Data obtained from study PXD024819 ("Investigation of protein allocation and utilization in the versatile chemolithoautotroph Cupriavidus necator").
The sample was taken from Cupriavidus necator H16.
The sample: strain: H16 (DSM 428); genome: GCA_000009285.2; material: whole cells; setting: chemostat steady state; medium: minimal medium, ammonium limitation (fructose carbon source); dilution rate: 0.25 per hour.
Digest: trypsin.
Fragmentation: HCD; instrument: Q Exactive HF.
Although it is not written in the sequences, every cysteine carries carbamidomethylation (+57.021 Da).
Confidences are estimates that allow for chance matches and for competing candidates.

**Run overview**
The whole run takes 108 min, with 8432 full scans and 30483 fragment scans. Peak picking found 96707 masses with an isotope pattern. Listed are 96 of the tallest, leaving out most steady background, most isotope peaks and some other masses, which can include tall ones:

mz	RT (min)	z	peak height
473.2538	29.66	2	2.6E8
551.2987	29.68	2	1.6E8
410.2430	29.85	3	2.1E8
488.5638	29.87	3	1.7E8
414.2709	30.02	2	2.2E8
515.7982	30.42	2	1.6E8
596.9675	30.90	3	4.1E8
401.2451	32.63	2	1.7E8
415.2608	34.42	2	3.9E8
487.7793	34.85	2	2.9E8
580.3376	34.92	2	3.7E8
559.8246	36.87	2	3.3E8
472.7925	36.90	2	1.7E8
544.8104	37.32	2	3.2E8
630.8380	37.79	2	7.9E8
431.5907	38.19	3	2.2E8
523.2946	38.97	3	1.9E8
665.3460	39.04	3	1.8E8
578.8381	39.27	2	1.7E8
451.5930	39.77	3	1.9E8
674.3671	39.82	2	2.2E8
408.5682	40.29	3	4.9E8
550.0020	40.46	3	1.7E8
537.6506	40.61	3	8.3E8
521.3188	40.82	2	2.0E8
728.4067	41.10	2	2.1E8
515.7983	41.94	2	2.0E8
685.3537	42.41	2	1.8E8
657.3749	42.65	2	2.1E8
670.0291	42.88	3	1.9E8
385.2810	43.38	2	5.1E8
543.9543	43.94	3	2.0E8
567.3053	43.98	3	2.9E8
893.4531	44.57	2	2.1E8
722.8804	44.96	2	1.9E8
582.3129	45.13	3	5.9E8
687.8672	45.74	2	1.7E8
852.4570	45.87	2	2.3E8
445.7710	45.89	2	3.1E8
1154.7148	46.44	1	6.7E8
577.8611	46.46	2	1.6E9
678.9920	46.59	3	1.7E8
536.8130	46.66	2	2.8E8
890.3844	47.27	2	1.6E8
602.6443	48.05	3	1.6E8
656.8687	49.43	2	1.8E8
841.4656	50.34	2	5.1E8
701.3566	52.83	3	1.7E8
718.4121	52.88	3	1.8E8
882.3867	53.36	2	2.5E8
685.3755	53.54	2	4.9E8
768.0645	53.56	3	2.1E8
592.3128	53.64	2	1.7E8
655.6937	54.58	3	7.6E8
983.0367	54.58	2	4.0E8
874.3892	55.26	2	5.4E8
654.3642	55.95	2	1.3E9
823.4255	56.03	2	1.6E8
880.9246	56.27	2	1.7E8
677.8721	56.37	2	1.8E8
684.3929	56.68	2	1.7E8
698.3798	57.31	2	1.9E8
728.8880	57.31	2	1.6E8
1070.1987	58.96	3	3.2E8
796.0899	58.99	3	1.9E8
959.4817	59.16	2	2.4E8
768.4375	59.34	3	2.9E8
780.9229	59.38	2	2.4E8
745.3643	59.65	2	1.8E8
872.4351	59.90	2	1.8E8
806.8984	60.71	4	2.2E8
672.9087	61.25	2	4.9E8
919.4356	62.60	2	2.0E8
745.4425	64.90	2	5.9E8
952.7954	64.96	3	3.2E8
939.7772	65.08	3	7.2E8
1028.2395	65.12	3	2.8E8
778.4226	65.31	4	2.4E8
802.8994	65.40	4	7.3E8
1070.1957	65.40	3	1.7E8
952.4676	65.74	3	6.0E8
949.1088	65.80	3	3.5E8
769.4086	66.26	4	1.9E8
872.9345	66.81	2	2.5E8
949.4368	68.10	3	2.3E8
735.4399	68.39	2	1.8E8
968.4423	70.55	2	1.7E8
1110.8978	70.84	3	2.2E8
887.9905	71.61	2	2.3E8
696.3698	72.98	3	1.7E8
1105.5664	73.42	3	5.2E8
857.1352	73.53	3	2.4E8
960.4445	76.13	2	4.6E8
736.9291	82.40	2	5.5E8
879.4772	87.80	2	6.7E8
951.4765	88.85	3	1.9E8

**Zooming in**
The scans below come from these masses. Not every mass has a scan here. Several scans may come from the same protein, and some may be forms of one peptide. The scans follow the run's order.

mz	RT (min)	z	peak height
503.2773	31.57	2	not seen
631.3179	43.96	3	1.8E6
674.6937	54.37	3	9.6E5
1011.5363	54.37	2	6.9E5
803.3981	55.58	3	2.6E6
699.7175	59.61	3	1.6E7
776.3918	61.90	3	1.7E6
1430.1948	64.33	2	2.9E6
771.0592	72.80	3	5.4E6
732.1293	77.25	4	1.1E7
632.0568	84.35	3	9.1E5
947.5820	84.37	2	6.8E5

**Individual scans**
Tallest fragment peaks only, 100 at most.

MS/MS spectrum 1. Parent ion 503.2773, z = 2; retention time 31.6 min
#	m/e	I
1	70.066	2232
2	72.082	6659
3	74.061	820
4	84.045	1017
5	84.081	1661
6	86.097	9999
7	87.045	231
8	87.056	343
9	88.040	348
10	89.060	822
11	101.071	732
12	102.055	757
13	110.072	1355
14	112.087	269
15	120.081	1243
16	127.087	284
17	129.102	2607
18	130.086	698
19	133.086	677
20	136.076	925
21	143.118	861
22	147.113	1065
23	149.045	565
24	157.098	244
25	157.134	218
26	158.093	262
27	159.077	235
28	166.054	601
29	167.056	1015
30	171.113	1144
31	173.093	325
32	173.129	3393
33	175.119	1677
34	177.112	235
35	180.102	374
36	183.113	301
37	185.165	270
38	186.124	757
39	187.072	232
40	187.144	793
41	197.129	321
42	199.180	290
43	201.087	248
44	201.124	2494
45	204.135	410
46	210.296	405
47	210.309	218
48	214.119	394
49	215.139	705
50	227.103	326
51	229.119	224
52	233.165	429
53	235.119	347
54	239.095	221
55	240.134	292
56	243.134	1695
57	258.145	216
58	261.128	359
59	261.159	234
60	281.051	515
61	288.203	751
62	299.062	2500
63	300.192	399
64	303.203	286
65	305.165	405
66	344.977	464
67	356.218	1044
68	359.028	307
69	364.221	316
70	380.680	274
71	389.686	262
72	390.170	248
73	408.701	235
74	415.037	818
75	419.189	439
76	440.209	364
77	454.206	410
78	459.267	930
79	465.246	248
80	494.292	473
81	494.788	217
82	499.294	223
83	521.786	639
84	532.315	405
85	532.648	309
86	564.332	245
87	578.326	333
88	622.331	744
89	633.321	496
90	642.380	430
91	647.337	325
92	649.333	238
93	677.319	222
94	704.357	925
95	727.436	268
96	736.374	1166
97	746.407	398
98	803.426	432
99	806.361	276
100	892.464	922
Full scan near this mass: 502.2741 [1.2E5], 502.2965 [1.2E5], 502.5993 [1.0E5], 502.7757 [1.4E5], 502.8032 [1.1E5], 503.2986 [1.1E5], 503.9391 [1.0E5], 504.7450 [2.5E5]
Top candidate: IGVNYGLNR
Match confidence: 99%
Other possibilities: -
From: Acyl dehydratase (H16_A1070, Q0KCR0)
Ions assigned:
* 72.082 = imm(V)
* 86.097 = imm(L/I)
* 87.056 = imm(N)
* 112.087 = imm(R-NH3)
* 136.076 = imm(Y)
* 143.118 = a2
* 158.093 = y1-NH3
* 171.113 = b2
* 175.119 = y1
* 459.267 = y4
* 622.331 = y5
* 736.374 = y6
* 892.464 = y8

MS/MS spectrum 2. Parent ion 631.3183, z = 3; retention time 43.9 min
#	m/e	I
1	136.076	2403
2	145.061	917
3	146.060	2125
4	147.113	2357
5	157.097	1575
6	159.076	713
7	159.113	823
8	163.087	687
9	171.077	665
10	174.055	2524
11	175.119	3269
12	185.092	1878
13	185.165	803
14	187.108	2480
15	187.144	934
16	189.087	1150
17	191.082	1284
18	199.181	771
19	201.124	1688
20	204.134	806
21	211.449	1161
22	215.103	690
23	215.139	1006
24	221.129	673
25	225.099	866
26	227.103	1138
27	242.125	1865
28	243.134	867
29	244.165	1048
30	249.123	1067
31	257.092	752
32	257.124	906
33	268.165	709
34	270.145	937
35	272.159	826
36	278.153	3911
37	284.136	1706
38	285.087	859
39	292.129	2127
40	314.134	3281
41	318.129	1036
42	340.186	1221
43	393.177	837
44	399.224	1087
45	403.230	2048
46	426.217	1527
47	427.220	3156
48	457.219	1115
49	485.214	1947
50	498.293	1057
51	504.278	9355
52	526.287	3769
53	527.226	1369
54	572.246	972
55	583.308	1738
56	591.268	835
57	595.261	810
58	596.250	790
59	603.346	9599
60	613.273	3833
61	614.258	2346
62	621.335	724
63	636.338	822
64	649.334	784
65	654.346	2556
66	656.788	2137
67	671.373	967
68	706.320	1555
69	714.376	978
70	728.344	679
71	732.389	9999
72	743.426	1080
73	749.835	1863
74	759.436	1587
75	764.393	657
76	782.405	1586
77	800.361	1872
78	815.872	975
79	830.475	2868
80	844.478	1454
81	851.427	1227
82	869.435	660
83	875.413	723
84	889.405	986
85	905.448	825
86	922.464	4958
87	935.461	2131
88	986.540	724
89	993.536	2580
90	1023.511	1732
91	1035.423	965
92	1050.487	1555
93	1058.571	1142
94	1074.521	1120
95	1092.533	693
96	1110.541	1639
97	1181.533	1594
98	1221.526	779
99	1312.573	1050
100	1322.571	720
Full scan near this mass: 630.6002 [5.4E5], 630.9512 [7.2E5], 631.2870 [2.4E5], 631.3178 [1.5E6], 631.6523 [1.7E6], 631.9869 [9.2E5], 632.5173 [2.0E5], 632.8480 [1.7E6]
Top candidate: SPELVGAQSTW[Trp->Kynurenin]EVTVER
Match confidence: 90%
Other possibilities: -
From: Acyl dehydratase (H16_A1070, Q0KCR0)
Ions assigned:
* 157.097 = a2
* 171.077 = internal ST-H2O
* 175.119 = y1
* 185.092 = b2
* 189.087 = internal ST
* 201.124 = internal VT
* 215.139 = internal EL-CO
* 227.103 = internal PE
* 243.134 = internal EL
* 257.124 = internal GAQ
* 292.129 = internal TW[Trp->Kynurenin]
* 314.134 = b3
* 340.186 = internal PEL
* 399.224 = a4
* 403.230 = y3
* 427.220 = b4
* 498.293 = a5
* 504.278 = y4
* 526.287 = b5
* 583.308 = b6
* 603.346 = y5
* 636.338 = b7-H2O
* 654.346 = b7
* 714.376 = y6-H2O
* 732.389 = y6
* 764.393 = b8-H2O
* 782.405 = b8
* 851.427 = b9-H2O
* 869.435 = b9
* 922.464 = y7
* 1023.511 = y8
* 1092.533 = y9-H2O
* 1110.541 = y9

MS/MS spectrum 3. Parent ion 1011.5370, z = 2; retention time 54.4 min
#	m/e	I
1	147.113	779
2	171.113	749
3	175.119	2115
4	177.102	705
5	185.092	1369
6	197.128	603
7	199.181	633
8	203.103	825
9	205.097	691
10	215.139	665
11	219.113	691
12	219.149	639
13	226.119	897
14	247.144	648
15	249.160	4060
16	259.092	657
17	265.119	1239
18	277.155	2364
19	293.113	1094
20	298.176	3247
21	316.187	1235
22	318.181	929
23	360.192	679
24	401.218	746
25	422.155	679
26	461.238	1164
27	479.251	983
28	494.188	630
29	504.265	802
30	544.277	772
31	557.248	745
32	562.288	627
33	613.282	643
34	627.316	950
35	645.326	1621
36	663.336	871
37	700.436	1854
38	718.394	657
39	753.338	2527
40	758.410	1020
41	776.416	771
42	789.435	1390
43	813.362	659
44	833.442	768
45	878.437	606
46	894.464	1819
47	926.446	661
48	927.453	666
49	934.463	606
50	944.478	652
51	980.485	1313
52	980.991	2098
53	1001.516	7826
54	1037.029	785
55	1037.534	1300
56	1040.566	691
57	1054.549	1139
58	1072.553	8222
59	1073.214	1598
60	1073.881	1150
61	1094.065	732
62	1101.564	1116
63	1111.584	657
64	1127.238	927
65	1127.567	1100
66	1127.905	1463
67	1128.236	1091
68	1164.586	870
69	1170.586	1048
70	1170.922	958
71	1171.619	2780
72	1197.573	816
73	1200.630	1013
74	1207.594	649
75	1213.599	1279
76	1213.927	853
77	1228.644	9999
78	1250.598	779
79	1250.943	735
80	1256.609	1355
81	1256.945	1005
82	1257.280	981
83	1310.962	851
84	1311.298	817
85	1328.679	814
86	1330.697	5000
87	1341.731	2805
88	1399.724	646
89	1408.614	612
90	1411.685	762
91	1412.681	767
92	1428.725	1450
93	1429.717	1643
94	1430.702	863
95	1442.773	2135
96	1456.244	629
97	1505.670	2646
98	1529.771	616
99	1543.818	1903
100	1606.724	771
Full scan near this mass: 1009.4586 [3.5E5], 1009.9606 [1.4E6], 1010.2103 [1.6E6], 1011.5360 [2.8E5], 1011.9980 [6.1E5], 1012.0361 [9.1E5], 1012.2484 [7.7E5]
Top candidate: TTLYTTLGVAPDATLDEIK
Match confidence: 99%
Other possibilities: -
From: DnaJ-class molecular chaperone (H16_A1620, Q0KB69)
Ions assigned:
* 147.113 = y1
* 185.092 = b2-H2O
* 203.103 = b2
* 298.176 = b3-H2O
* 316.187 = b3
* 461.238 = b4-H2O
* 479.251 = b4
* 504.265 = y4
* 562.288 = b5-H2O
* 613.282 = internal PDATLD
* 663.336 = b6-H2O
* 718.394 = y6
* 776.416 = b7-H2O
* 789.435 = y7
* 833.442 = b8-H2O
* 1001.516 = y9
* 1054.549 = y10-H2O
* 1072.553 = y10
* 1171.619 = y11
* 1228.644 = y12
* 1341.731 = y13
* 1442.773 = y14
* 1543.818 = y15

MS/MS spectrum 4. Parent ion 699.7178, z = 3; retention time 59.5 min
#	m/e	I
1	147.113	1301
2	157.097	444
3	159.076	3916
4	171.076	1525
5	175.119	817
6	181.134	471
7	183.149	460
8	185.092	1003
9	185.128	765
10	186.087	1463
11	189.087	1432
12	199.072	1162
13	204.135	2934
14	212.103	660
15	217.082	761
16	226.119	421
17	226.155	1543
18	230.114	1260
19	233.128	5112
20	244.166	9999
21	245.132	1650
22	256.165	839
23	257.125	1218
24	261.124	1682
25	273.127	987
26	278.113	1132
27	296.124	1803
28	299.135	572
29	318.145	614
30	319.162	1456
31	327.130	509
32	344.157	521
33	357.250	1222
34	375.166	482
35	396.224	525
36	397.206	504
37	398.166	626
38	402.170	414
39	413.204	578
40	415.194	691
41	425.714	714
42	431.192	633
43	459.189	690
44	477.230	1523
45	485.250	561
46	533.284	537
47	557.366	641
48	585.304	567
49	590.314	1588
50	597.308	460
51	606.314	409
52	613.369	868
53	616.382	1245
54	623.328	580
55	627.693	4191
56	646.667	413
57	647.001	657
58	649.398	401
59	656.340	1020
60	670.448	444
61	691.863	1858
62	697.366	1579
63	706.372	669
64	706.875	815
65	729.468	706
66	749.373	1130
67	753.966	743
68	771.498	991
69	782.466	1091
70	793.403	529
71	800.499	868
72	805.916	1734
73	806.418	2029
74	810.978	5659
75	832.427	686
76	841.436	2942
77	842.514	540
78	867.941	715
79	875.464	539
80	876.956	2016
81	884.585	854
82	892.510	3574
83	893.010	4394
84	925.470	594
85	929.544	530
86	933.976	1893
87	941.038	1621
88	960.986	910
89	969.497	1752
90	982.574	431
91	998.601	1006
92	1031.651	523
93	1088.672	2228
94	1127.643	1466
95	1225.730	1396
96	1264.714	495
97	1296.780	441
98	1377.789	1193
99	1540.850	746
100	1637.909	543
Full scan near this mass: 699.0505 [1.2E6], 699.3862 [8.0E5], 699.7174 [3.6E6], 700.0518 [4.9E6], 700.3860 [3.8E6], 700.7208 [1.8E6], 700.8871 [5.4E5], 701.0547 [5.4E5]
Top candidate: ESPYGGPIAHGFLTLSLLPK
Match confidence: 99%
Other possibilities: -
From: Acyl dehydratase (H16_A1070, Q0KCR0)
Ions assigned:
* 147.113 = y1
* 189.087 = a2
* 199.072 = b2-H2O
* 212.103 = internal GGP
* 217.082 = b2
* 226.155 = y2-H2O
* 244.166 = y2
* 278.113 = internal YGG
* 296.124 = b3-H2O
* 318.145 = internal PYG
* 357.250 = y3
* 375.166 = internal PYGG
* 459.189 = b4-H2O
* 557.366 = y5
* 585.304 = internal PYGGPI
* 613.369 = y11^2
* 623.328 = internal PIAHGF
* 627.693 = y18^3
* 670.448 = y6
* 771.498 = y7
* 782.466 = y15^2
* 810.978 = y16^2
* 884.585 = y8
* 892.510 = y17^2
* 893.010 = y17^2+i
* 941.038 = y18^2
* 1031.651 = y9
* 1088.672 = y10
* 1225.730 = y11
* 1296.780 = y12

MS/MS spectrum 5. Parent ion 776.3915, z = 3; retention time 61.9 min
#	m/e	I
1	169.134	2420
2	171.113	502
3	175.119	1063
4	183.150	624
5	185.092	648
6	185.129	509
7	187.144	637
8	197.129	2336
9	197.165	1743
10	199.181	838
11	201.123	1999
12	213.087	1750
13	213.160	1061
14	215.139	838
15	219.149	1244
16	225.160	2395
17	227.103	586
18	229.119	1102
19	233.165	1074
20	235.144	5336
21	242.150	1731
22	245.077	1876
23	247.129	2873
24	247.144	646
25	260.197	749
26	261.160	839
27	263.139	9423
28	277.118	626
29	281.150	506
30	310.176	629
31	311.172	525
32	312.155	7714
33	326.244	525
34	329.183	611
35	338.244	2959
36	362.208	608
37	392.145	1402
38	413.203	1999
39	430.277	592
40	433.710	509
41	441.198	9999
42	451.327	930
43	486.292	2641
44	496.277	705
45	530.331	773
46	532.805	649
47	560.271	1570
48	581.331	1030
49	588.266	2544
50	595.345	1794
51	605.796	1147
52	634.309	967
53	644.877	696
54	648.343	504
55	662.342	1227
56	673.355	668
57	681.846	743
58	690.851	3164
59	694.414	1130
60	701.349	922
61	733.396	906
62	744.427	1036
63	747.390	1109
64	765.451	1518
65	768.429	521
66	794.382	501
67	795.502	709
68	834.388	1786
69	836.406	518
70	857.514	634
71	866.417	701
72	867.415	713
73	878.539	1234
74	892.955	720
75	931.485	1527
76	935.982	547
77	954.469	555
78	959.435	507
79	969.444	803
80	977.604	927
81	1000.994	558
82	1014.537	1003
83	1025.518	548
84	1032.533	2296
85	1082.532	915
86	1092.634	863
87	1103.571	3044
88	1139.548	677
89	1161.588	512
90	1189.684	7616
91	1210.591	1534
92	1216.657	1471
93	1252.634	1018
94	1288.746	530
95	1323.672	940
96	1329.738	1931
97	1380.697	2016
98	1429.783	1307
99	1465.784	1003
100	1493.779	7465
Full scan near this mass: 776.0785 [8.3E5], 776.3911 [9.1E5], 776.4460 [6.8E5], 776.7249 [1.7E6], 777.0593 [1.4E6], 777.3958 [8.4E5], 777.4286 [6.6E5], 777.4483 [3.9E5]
Top candidate: LQSLVEHM[Oxidation]AGQLGIPVDEFLD
Match confidence: 99%
Other possibilities: -
From: UPF0502 protein H16_B1091 (H16_B1091, Q0K292)
Ions assigned:
* 229.119 = y2-H2O
* 242.150 = b2
* 247.129 = y2
* 311.172 = b3-H2O
* 312.155 = b3-NH3
* 329.183 = b3
* 392.145 = internal DEF
* 441.198 = internal PVDE
* 588.266 = internal PVDEF
* 605.796 = b11^2
* 662.342 = b12^2
* 681.846 = b13-H2O^2
* 690.851 = b13^2
* 701.349 = internal PVDEFL
* 747.390 = b14^2
* 834.388 = y7
* 954.469 = b8
* 1025.518 = b9
* 1082.532 = b10
* 1210.591 = b11
* 1323.672 = b12
* 1380.697 = b13
* 1429.783 = b14-CH4SO
* 1465.784 = a14
* 1493.779 = b14

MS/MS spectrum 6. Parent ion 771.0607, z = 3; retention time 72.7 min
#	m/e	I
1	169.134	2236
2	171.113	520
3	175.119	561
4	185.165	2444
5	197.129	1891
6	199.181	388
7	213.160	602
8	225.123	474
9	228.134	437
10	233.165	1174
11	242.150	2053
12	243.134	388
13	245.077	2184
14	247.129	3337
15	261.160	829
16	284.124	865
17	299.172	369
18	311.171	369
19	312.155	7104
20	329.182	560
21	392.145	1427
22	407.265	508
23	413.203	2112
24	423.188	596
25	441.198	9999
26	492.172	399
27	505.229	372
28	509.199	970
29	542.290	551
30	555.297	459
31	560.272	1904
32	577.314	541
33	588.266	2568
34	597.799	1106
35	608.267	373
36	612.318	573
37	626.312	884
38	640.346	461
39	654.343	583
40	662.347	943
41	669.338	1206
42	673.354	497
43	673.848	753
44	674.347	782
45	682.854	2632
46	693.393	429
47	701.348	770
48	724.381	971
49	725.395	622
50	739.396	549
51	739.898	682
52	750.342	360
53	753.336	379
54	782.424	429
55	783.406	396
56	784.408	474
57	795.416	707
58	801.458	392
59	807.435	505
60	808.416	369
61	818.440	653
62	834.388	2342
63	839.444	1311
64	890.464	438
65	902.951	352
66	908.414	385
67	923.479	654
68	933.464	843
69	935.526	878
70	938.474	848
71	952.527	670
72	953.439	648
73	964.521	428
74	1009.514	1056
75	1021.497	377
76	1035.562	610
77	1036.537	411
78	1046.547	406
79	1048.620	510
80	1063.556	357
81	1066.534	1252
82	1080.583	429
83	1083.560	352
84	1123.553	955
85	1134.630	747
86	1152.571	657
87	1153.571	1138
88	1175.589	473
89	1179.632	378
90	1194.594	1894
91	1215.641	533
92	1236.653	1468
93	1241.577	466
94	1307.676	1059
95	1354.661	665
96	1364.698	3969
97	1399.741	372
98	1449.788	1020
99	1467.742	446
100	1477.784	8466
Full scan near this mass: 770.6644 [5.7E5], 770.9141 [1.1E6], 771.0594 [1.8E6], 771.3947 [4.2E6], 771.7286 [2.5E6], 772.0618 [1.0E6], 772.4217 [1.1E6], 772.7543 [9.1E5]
Relative to scan 5, the neutral mass is about 15.99 Da lighter. The peaks in common include that scan's b2, b3, y2 and y7. Moved by the same mass, divided by the ion's charge: that scan's b8 to 938.474, b9 to 1009.514, b10 to 1066.534, b11 to 1194.594, b11^2 to 597.799.
Top candidate: LQSLVEHMAGQLGIPVDEFLD
Match confidence: 99%
Other possibilities: -
From: UPF0502 protein H16_B1091 (H16_B1091, Q0K292)
Ions assigned:
* 225.123 = b2-NH3
* 242.150 = b2
* 247.129 = y2
* 299.172 = internal GQL
* 311.171 = b3-H2O
* 312.155 = b3-NH3
* 329.182 = b3
* 392.145 = internal DEF
* 441.198 = internal PVDE
* 505.229 = y4-H2O
* 588.266 = internal PVDEF
* 597.799 = b11^2
* 654.343 = b12^2
* 673.848 = b13-H2O^2
* 674.347 = b13-H2O^2+i
* 682.854 = b13^2
* 701.348 = internal PVDEFL
* 739.396 = b14^2
* 739.898 = b14^2+i
* 807.435 = b7
* 834.388 = y7
* 938.474 = b8
* 1009.514 = b9
* 1066.534 = b10
* 1194.594 = b11
* 1307.676 = b12
* 1364.698 = b13
* 1449.788 = a14
* 1477.784 = b14

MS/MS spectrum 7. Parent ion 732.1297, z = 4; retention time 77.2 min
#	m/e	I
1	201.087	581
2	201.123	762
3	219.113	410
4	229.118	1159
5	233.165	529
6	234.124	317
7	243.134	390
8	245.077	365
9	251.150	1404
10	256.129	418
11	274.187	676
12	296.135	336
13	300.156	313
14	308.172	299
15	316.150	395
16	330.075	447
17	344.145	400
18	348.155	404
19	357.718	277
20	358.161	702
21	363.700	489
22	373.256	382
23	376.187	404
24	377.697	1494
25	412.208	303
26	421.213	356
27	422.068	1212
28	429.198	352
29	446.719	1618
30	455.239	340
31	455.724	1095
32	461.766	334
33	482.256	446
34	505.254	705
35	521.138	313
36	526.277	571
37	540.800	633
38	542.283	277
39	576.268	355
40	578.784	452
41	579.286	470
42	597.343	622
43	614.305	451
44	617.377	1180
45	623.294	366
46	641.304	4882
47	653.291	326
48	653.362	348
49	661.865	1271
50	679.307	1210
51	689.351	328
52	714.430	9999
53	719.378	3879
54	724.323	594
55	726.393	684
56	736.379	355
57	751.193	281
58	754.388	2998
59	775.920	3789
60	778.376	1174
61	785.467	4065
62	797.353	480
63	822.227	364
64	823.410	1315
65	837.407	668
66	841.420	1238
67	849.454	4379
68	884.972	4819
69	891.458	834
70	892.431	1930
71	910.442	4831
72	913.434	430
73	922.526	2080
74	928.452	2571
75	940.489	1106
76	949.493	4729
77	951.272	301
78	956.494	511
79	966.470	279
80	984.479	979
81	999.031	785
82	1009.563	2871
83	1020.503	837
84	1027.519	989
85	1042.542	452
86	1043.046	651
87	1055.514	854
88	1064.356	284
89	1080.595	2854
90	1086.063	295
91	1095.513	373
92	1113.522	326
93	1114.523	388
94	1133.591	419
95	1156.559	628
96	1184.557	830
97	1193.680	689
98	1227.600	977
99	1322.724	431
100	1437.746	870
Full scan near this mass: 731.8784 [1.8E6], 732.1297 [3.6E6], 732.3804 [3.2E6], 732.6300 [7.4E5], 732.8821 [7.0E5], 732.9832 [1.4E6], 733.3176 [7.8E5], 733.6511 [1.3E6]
Top candidate: LHGFADISSVEAFLDELASHAPPFVVR at M+1
Match confidence: 99%
Other possibilities: -
From: UPF0502 protein H16_B1091 (H16_B1091, Q0K292)
Ions assigned:
* 201.087 = internal EA
* 201.123 = internal IS
* 219.113 = internal FA
* 229.118 = internal DI
* 243.134 = internal EL
* 245.077 = internal DE
* 251.150 = b2
* 274.187 = y2
* 296.135 = internal ASH
* 300.156 = internal ADI
* 308.172 = b3
* 316.150 = internal DIS
* 348.155 = internal EAF
* 357.718 = y6^2
* 358.161 = internal LDE
* 373.256 = y3
* 376.187 = internal FLD
* 377.697 = b7^2
* 412.208 = b8-H2O^2
* 421.213 = b8^2
* 429.198 = internal DELA
* 455.239 = b4
* 455.724 = b9-H2O^2
* 461.766 = y8^2
* 505.254 = b10-H2O^2
* 526.277 = b5
* 540.800 = y10^2
* 578.784 = b11^2
* 579.286 = b11^2+i
* 597.343 = y11^2
* 614.305 = b12^2
* 617.377 = y5
* 623.294 = b6-H2O
* 641.304 = b6
* 661.865 = y12^2
* 714.430 = y6
* 719.378 = y13^2
* 726.393 = a7
* 736.379 = b7-H2O
* 754.388 = b7
* 775.920 = y14^2
* 785.467 = y7
* 823.410 = b8-H2O
* 841.420 = b8
* 849.454 = y15^2
* 884.972 = y16^2
* 910.442 = b9-H2O
* 922.526 = y8
* 928.452 = b9
* 940.489 = y17-H2O^2
* 949.493 = y17^2
* 999.031 = y18^2
* 1009.563 = y9
* 1027.519 = b10
* 1042.542 = y19^2
* 1043.046 = y19^2+i
* 1080.595 = y10
* 1086.063 = y20^2
* 1133.591 = y21-H2O^2
* 1156.559 = b11
* 1193.680 = y11
* 1227.600 = b12
* 1322.724 = y12
* 1437.746 = y13

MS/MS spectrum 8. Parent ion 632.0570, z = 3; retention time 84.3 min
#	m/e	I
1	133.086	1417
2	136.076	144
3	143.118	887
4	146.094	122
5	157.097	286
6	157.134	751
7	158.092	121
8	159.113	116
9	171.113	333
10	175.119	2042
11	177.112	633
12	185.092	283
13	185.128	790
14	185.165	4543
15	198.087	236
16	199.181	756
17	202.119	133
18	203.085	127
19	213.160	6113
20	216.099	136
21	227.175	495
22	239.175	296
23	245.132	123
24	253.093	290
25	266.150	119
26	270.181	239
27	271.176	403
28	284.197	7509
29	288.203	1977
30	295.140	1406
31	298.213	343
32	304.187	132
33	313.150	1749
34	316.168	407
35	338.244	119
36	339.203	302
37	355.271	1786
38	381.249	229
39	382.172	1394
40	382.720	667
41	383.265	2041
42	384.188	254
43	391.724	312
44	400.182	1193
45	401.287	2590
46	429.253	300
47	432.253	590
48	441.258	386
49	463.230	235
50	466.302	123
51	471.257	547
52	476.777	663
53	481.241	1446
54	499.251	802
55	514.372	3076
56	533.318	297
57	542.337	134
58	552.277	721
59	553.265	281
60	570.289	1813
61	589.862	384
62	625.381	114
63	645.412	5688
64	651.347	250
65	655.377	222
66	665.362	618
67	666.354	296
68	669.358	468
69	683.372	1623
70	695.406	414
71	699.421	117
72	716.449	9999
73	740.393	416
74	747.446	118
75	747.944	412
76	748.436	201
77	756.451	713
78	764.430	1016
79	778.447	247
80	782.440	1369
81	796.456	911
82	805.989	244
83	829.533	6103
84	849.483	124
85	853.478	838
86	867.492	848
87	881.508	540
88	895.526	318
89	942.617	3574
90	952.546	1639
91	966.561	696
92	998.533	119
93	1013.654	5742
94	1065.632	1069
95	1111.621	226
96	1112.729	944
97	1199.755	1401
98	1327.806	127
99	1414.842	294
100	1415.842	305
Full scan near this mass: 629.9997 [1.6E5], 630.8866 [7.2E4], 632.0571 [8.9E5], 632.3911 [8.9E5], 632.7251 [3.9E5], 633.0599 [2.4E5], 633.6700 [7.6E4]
Top candidate: VLAVPSQSVALLAMLLLR
Match confidence: 99%
Other possibilities: -
From: UPF0502 protein H16_B1091 (H16_B1091, Q0K292)
Ions assigned:
* 143.118 = internal AV-CO
* 157.097 = internal PS-CO
* 157.134 = internal LA-CO
* 158.092 = y1-NH3
* 171.113 = internal AV
* 175.119 = y1
* 185.092 = internal PS
* 185.128 = internal LA
* 185.165 = a2
* 198.087 = internal SQ-H2O
* 199.181 = internal LL-CO
* 203.085 = internal AM
* 213.160 = b2
* 216.099 = internal SQ
* 227.175 = internal LL
* 245.132 = internal ML
* 271.176 = y2-NH3
* 284.197 = b3
* 288.203 = y2
* 295.140 = internal PSQ-H2O
* 298.213 = internal ALL
* 313.150 = internal PSQ
* 316.168 = internal LAM
* 355.271 = a4
* 381.249 = internal LAVP
* 383.265 = b4
* 400.182 = internal PSQS
* 401.287 = y3
* 429.253 = internal LLAM
* 499.251 = internal PSQSV
* 514.372 = y4
* 570.289 = internal PSQSVA
* 645.412 = y5
* 695.406 = b7
* 699.421 = y6-NH3
* 716.449 = y6
* 747.446 = y14-H2O^2
* 747.944 = y14-NH3^2
* 756.451 = y14^2
* 764.430 = b8-H2O
* 782.440 = b8
* 805.989 = y15^2
* 829.533 = y7
* 881.508 = b9
* 942.617 = y8
* 952.546 = b10
* 1013.654 = y9
* 1065.632 = b11
* 1112.729 = y10
* 1199.755 = y11
* 1327.806 = y12
* 1414.842 = y13
* 1415.842 = y13+i

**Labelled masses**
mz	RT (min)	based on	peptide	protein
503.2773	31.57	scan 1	IGVNYGLNR	Acyl dehydratase (Q0KCR0)
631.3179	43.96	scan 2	SPELVGAQSTW[Trp->Kynurenin]EVTVER	Acyl dehydratase (Q0KCR0)
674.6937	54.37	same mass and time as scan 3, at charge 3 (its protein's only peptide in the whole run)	TTLYTTLGVAPDATLDEIK	DnaJ-class molecular chaperone (Q0KB69) (rests on one peptide)
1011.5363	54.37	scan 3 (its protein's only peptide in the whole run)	TTLYTTLGVAPDATLDEIK	DnaJ-class molecular chaperone (Q0KB69) (rests on one peptide)
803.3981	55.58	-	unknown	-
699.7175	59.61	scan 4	ESPYGGPIAHGFLTLSLLPK	Acyl dehydratase (Q0KCR0)
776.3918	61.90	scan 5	LQSLVEHM[Oxidation]AGQLGIPVDEFLD	H16_B1091
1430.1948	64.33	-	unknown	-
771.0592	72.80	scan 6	LQSLVEHMAGQLGIPVDEFLD	H16_B1091
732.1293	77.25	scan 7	LHGFADISSVEAFLDELASHAPPFVVR at M+1	H16_B1091
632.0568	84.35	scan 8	VLAVPSQSVALLAMLLLR	H16_B1091
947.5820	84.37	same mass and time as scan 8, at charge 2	VLAVPSQSVALLAMLLLR	H16_B1091

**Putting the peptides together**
- Scans 1, 2 and 4: 3 peptides of Acyl dehydratase (H16_A1070, Q0KCR0). These scans cover residues 54-73, 85-93 and 124-140 of its 158 residues.
- Scans 5, 6, 7 and 8: 3 peptides of UPF0502 protein H16_B1091 (H16_B1091, Q0K292). These scans cover residues 105-122, 137-163 and 223-243 of its 243 residues.